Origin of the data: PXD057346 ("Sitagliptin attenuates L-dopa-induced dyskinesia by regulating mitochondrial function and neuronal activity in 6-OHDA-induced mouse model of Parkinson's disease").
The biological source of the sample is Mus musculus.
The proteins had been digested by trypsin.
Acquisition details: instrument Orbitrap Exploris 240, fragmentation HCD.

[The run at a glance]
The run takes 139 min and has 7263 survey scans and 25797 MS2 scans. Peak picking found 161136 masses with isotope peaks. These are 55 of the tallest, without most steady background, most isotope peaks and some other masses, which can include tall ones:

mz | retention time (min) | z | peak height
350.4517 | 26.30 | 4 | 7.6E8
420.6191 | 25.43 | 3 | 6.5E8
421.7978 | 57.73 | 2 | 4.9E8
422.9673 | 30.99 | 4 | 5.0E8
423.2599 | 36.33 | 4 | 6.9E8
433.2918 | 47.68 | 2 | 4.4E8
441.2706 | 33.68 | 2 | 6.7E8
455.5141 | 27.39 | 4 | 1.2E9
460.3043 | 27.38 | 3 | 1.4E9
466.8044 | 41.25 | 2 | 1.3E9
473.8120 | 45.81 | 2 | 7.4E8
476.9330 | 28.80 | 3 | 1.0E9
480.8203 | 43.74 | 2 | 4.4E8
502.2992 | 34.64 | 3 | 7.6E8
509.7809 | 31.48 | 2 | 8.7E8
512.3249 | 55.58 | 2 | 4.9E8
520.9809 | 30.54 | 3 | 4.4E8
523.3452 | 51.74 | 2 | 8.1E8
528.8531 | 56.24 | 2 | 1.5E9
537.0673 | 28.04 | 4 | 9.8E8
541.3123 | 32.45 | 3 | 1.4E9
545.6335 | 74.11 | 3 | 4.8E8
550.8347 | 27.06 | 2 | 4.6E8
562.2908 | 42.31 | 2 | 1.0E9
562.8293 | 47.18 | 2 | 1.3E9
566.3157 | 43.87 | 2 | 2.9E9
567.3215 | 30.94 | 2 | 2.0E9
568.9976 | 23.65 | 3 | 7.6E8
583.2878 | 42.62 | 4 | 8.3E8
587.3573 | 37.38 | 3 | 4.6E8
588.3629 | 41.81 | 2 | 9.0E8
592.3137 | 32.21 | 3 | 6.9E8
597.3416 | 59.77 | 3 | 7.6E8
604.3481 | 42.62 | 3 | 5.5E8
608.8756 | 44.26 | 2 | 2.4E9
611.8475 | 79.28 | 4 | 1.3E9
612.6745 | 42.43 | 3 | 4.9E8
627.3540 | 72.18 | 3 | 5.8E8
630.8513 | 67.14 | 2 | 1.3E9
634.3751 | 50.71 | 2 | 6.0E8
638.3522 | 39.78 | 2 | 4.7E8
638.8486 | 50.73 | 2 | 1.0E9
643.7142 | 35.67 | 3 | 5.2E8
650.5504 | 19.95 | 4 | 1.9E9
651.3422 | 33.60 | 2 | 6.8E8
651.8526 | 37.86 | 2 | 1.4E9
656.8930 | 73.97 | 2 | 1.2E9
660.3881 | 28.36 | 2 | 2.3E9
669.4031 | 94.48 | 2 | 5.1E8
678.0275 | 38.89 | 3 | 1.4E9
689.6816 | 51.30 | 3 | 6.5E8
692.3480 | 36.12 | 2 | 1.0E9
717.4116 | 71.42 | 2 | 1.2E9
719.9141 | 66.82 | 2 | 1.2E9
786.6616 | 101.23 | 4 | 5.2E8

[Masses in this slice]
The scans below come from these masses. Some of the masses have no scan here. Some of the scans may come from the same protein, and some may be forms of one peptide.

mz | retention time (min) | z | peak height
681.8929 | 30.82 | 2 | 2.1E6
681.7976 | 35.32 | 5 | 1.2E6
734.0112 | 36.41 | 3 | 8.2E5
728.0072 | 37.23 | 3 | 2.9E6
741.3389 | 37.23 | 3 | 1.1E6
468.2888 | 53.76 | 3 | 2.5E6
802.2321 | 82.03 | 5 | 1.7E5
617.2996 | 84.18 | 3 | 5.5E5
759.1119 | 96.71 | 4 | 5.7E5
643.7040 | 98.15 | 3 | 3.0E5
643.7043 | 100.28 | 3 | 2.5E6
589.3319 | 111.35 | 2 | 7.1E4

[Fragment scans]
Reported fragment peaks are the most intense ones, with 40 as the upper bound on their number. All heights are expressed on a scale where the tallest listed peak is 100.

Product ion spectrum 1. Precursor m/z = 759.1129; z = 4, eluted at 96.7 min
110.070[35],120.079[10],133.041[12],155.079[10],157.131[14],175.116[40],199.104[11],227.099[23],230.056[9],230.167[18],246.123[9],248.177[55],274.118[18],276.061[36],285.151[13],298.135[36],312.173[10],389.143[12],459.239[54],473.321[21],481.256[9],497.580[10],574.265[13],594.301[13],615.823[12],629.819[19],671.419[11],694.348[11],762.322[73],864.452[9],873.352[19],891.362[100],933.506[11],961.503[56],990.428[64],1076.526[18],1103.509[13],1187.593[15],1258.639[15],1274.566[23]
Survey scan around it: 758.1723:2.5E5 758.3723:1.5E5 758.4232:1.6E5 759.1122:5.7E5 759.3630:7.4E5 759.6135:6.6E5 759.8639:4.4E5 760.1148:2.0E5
Interpretation: [TMT6plex]-IC[Carbamidomethyl]DPGLTSFEPEALGNLVEGMDFHR (confidence 0.90)
Marked peaks:
m/z 175.116: y1+
m/z 312.173: y2+
m/z 459.239: y3+
m/z 574.265: y4+
m/z 762.322: y6+
m/z 891.362: y7+
m/z 990.428: y8+
m/z 1103.509: y9+
m/z 1274.566: y11+
m/z 873.352: y7-H2O+
m/z 155.079: int(PG)
m/z 199.104: int(EP-CO)
m/z 227.099: int(EP)
m/z 276.061: int(C[Carbamidomethyl]D)
m/z 285.151: int(LGN)
m/z 298.135: int(PEA)
m/z 110.070: imm(H)
m/z 120.079: imm(F)
m/z 133.041: imm(C(cam))
m/z 230.167: whole tag

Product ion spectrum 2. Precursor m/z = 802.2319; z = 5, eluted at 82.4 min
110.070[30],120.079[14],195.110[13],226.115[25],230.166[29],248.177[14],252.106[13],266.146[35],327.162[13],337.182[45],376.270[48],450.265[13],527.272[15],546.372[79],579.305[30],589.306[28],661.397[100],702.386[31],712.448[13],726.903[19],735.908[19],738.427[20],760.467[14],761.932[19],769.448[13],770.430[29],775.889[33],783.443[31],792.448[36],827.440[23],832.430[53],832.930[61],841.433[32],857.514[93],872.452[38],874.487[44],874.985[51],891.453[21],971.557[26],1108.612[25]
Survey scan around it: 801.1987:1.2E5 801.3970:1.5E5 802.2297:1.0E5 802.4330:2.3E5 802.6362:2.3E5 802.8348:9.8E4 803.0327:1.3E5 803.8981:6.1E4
Interpretation: [TMT6plex]-NSSAITS[Phospho]PK[TMT6plex]GSLPPAALEPQTTVIHNPVDGIK[TMT6plex] (confidence 0.65); [TMT6plex]-NSSAIT[Phospho]SPK[TMT6plex]GSLPPAALEPQTTVIHNPVDGIK[TMT6plex] (confidence 0.20); [TMT6plex]-NSSAITSPK[TMT6plex]GS[Phospho]LPPAALEPQTTVIHNPVDGIK[TMT6plex] (confidence 0.05)
Marked peaks (best match):
m/z 376.270: y1+
m/z 546.372: y3+
m/z 661.397: y4+
m/z 760.467: y5+
m/z 857.514: y6+
m/z 971.557: y7+
m/z 1108.612: y8+
m/z 761.932: y12++
m/z 874.487: y14++
m/z 589.306: b4+
m/z 702.386: b5+
m/z 841.433: b12++
m/z 872.452: b7-H3PO4+
m/z 735.908: b11-H3PO4++
m/z 775.889: b11-H2O++
m/z 792.448: b12-H3PO4++
m/z 832.430: b12-H2O++
m/z 832.930: b12-NH3++
m/z 195.110: int(PP)
m/z 226.115: int(PQ)
m/z 252.106: int(HN)
m/z 266.146: int(PPA)
m/z 327.162: int(PQT)
m/z 337.182: int(PPAA)
m/z 450.265: int(PPAAL)
m/z 527.272: int(PQTTV)
m/z 579.305: int(PPAALE)
m/z 712.448: int(PK[TMT6plex]GSL)
m/z 110.070: imm(H)
m/z 230.166: whole tag
m/z 874.985: y14++ M+1

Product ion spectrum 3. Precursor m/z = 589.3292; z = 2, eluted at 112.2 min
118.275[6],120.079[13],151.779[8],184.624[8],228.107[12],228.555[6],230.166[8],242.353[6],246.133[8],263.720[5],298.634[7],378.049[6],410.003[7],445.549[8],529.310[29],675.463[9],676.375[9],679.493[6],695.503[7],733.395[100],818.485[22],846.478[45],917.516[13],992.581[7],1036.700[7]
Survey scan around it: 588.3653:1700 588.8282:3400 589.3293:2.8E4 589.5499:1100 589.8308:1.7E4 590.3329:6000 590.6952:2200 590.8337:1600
Interpretation: [TMT6plex]-LADFGLAIE (confidence 0.98)
Marked peaks:
m/z 529.310: b3+
m/z 676.375: b4+
m/z 733.395: b5+
m/z 846.478: b6+
m/z 917.516: b7+
m/z 818.485: a6+
m/z 120.079: imm(F)
m/z 230.166: whole tag

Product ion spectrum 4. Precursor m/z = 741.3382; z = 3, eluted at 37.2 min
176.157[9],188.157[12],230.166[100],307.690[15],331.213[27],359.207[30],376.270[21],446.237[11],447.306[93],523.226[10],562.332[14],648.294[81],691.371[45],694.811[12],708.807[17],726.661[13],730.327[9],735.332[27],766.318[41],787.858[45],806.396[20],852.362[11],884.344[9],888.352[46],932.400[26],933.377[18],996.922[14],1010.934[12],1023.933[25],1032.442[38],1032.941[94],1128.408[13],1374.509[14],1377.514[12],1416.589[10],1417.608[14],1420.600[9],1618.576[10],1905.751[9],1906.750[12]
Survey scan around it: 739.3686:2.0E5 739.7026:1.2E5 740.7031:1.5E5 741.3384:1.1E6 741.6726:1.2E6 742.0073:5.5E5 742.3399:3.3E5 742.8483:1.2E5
Interpretation: [TMT6plex]-ESSDSTNTTIEDEDAK[TMT6plex] with a sodium ion in place of a proton (+21.982 Da) (unlocalised) (confidence 0.90)
Marked peaks:
m/z 376.270: y1+
m/z 447.306: y2+
m/z 562.332: y3+
m/z 691.371: y4+
m/z 806.396: y5+
m/z 787.858: y12++
m/z 932.400: y15++
m/z 359.207: b1+
m/z 446.237: b2+
m/z 648.294: b4+
m/z 735.332: b5+
m/z 331.213: a1+
m/z 230.166: whole tag

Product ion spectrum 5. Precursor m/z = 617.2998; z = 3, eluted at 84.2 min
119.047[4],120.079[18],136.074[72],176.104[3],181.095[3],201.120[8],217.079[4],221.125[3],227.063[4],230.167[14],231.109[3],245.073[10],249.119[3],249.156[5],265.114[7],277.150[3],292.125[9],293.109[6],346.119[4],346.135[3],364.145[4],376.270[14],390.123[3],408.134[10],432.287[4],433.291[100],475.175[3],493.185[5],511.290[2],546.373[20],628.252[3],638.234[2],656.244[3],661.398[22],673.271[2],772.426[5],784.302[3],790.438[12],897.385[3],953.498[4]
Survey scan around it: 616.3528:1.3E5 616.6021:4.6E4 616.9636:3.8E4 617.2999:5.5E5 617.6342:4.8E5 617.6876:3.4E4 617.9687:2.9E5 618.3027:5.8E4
Interpretation: FTDEYQLYEDIGK[TMT6plex] (confidence 0.99)
Marked peaks:
m/z 376.270: y1+
m/z 433.291: y2+
m/z 546.373: y3+
m/z 661.398: y4+
m/z 790.438: y5+
m/z 953.498: y6+
m/z 249.119: b2+
m/z 364.145: b3+
m/z 493.185: b4+
m/z 656.244: b5+
m/z 784.302: b6+
m/z 897.385: b7+
m/z 772.426: y5-H2O+
m/z 231.109: b2-H2O+
m/z 346.135: b3-H2O+
m/z 475.175: b4-H2O+
m/z 638.234: b5-H2O+
m/z 221.125: a2+
m/z 628.252: a5+
m/z 217.079: int(TD)
m/z 227.063: int(DE-H2O)
m/z 245.073: int(DE)
m/z 249.156: int(LY-CO)
m/z 265.114: int(EY-CO)
m/z 277.150: int(LY)
m/z 292.125: int(YQ)
m/z 293.109: int(EY)
m/z 346.119: int(TDE)
m/z 390.123: int(DEY-H2O)
m/z 408.134: int(DEY)
m/z 120.079: imm(F)
m/z 136.074: imm(Y)
m/z 230.167: whole tag

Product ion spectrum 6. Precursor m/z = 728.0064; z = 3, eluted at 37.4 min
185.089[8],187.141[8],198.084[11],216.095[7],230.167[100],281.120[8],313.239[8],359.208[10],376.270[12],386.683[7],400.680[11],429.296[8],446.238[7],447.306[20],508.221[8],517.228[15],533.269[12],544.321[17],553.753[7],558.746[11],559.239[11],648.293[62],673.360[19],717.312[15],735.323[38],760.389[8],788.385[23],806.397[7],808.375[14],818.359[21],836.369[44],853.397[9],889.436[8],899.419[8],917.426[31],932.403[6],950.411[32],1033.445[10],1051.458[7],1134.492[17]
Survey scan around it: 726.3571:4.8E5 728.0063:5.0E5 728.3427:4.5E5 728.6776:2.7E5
Interpretation: unassigned

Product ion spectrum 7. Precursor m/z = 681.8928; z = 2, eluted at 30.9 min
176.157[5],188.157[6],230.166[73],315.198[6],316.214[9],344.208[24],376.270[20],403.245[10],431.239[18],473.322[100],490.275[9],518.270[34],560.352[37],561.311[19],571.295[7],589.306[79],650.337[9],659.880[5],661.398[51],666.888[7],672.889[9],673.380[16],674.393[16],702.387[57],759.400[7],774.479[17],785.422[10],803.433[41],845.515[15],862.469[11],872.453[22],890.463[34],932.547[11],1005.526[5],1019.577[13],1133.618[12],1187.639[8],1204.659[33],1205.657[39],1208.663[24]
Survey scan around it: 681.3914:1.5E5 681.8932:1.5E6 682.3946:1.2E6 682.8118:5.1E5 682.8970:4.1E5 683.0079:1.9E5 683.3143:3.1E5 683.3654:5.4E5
Interpretation: [TMT6plex]-NSSAITSPK[TMT6plex] (confidence 0.99)
Marked peaks:
m/z 376.270: y1+
m/z 473.322: y2+
m/z 560.352: y3+
m/z 661.398: y4+
m/z 774.479: y5+
m/z 845.515: y6+
m/z 932.547: y7+
m/z 1019.577: y8+
m/z 344.208: b1+
m/z 431.239: b2+
m/z 518.270: b3+
m/z 589.306: b4+
m/z 702.387: b5+
m/z 803.433: b6+
m/z 890.463: b7+
m/z 571.295: b4-H2O+
m/z 785.422: b6-H2O+
m/z 872.453: b7-H2O+
m/z 316.214: a1+
m/z 403.245: a2+
m/z 490.275: a3+
m/z 561.311: a4+
m/z 674.393: a5+
m/z 862.469: a7+
m/z 672.889: p-H2O++
m/z 673.380: p-NH3++
m/z 230.166: whole tag

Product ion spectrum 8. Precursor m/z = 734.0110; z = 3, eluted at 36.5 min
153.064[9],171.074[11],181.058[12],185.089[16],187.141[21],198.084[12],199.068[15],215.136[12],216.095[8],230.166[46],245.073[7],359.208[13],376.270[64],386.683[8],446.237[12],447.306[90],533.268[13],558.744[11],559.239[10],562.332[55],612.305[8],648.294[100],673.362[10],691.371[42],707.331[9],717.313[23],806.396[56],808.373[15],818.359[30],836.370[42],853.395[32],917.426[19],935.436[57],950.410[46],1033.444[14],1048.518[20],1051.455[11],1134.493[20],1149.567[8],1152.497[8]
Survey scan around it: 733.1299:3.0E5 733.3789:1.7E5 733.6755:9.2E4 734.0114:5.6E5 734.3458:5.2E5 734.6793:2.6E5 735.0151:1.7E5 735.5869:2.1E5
Compared with scan 4, this peptide measures about 21.98 Da lighter. Shared peaks include scan 4's b1+, b2+, b4+, y1+, y2+, y3+, y4+ and y5+.
Interpretation: [TMT6plex]-ESSDSTNTTIEDEDAK[TMT6plex] (confidence 0.99)
Marked peaks:
m/z 376.270: y1+
m/z 447.306: y2+
m/z 562.332: y3+
m/z 691.371: y4+
m/z 806.396: y5+
m/z 935.436: y6+
m/z 1048.518: y7+
m/z 1149.567: y8+
m/z 359.208: b1+
m/z 446.237: b2+
m/z 533.268: b3+
m/z 648.294: b4+
m/z 836.370: b6+
m/z 950.410: b7+
m/z 1051.455: b8+
m/z 1152.497: b9+
m/z 673.362: y4-H2O+
m/z 917.426: y6-H2O+
m/z 717.313: b5-H2O+
m/z 818.359: b6-H2O+
m/z 1033.444: b8-H2O+
m/z 1134.493: b9-H2O+
m/z 808.373: a6+
m/z 187.141: int(TI-CO)
m/z 198.084: int(TN-H2O)
m/z 215.136: int(TI)
m/z 216.095: int(TN)
m/z 245.073: int(ED)
m/z 230.166: whole tag

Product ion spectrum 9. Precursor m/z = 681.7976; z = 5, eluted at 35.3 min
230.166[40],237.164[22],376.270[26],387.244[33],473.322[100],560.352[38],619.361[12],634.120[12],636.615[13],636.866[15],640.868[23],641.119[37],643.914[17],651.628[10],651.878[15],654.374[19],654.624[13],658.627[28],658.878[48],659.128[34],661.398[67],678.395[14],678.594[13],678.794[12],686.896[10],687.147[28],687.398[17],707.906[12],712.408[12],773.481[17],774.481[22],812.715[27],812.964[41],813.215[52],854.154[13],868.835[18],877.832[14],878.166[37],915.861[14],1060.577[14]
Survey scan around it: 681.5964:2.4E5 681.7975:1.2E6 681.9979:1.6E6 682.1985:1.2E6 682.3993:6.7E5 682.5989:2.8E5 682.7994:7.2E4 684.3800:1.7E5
Against scan 7, the neutral mass is about 2042.18 Da heavier. Recurring here: scan 7's y1+, y2+, y3+, y4+ and y5+.
Interpretation: [TMT6plex]-K[TMT6plex]ADGVK[TMT6plex]PQTNSTK[TMT6plex]NSSAITSPK[TMT6plex] (confidence 0.90)
Marked peaks:
m/z 376.270: y1+
m/z 473.322: y2+
m/z 237.164: y2++
m/z 560.352: y3+
m/z 661.398: y4+
m/z 774.481: y5+
m/z 878.166: y19+++
m/z 773.481: b3+
m/z 387.244: b3++
m/z 643.914: b6++
m/z 854.154: b16+++
m/z 877.832: b17+++
m/z 678.395: p-NH3^5
m/z 230.166: whole tag
m/z 678.594: p-NH3^5 M+1
m/z 678.794: p-NH3^5 M+2

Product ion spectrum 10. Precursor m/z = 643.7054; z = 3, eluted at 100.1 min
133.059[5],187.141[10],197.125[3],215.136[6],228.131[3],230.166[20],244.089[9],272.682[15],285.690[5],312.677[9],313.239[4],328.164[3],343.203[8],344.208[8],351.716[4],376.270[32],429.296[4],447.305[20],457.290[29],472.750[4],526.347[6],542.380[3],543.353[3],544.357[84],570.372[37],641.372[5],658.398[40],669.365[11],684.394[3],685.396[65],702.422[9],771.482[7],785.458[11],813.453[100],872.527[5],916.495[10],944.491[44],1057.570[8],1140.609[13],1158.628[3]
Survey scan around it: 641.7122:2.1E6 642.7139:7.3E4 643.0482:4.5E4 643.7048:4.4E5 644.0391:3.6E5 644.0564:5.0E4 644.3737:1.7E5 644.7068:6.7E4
Interpretation: [TMT6plex]-NLIN[Deamidated]QMLTINPAK[TMT6plex] (confidence 0.99)
Marked peaks:
m/z 376.270: y1+
m/z 447.305: y2+
m/z 544.357: y3+
m/z 272.682: y3++
m/z 658.398: y4+
m/z 771.482: y5+
m/z 872.527: y6+
m/z 344.208: b1+
m/z 457.290: b2+
m/z 570.372: b3+
m/z 685.396: b4+
m/z 813.453: b5+
m/z 944.491: b6+
m/z 1057.570: b7+
m/z 1158.628: b8+
m/z 526.347: y3-H2O+
m/z 641.372: y4-NH3+
m/z 1140.609: b8-H2O+
m/z 429.296: a2+
m/z 542.380: a3+
m/z 785.458: a5+
m/z 916.495: a6+
m/z 187.141: int(LT-CO)
m/z 197.125: int(LT-H2O)
m/z 215.136: int(LT)
m/z 228.131: int(IN)
m/z 244.089: int(N[Deamidated]Q)
m/z 230.166: whole tag

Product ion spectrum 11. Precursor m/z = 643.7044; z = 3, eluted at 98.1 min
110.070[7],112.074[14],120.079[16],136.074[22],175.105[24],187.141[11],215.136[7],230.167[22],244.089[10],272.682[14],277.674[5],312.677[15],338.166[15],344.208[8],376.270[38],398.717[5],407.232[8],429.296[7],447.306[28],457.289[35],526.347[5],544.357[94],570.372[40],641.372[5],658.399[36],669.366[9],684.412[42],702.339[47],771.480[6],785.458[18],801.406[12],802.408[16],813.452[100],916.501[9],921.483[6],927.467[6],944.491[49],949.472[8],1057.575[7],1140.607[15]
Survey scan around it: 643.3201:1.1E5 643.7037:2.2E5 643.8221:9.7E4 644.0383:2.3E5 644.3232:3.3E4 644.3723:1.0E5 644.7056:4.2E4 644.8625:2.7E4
Same precursor as scan 10, but 2 min earlier. A modification may sit on another residue here, which would move the fragments between the two sites. Shared peaks include that scan's b6+, b7+, y1+, y2+, y3+, y3++, y4+ and y5+.
Interpretation: [TMT6plex]-NLINQ[Deamidated]MLTINPAK[TMT6plex] (confidence 0.98)
Marked peaks:
m/z 376.270: y1+
m/z 447.306: y2+
m/z 544.357: y3+
m/z 272.682: y3++
m/z 658.399: y4+
m/z 771.480: y5+
m/z 344.208: b1+
m/z 457.289: b2+
m/z 570.372: b3+
m/z 684.412: b4+
m/z 813.452: b5+
m/z 944.491: b6+
m/z 1057.575: b7+
m/z 526.347: y3-H2O+
m/z 641.372: y4-NH3+
m/z 927.467: b6-NH3+
m/z 1140.607: b8-H2O+
m/z 429.296: a2+
m/z 785.458: a5+
m/z 916.501: a6+
m/z 187.141: int(LT-CO)
m/z 215.136: int(LT)
m/z 244.089: int(NQ[Deamidated])
m/z 230.167: whole tag

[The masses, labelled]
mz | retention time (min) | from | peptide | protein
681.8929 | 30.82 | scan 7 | [TMT6plex]-NSSAITSPK[TMT6plex] | Camk2b
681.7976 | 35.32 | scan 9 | [TMT6plex]-K[TMT6plex]ADGVK[TMT6plex]PQTNSTK[TMT6plex]NSSAITSPK[TMT6plex] | Camk2b
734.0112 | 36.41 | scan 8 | [TMT6plex]-ESSDSTNTTIEDEDAK[TMT6plex] | Camk2b
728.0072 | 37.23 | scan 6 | unassigned | -
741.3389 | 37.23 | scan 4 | [TMT6plex]-ESSDSTNTTIEDEDAK[TMT6plex] with a sodium ion in place of a proton (+21.982 Da) (unlocalised) | Camk2b
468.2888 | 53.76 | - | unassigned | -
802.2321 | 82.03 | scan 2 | [TMT6plex]-NSSAITS[Phospho]PK[TMT6plex]GSLPPAALEPQTTVIHNPVDGIK[TMT6plex] (site uncertain) | Camk2b
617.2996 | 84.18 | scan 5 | FTDEYQLYEDIGK[TMT6plex] | Camk2b
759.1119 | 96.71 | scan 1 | [TMT6plex]-IC[Carbamidomethyl]DPGLTSFEPEALGNLVEGMDFHR | Camk2b
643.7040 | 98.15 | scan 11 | [TMT6plex]-NLINQ[Deamidated]MLTINPAK[TMT6plex] | Camk2b (or a close relative)
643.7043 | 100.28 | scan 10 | [TMT6plex]-NLIN[Deamidated]QMLTINPAK[TMT6plex] | Camk2b (or a close relative)
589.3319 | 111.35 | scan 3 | [TMT6plex]-LADFGLAIE | Camk2b (or a close relative)

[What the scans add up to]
- Scans 1, 2, 3, 4, 5, 7, 8, 9, 10 and 11: 8 peptides of Calcium/calmodulin-dependent protein kinase type II subunit beta (Camk2b, P28652). These scans cover residues 10-22, 155-163, 247-259, 348-408 and 436-460 of its 542 residues. 2 of the peptides could also come from a close relative.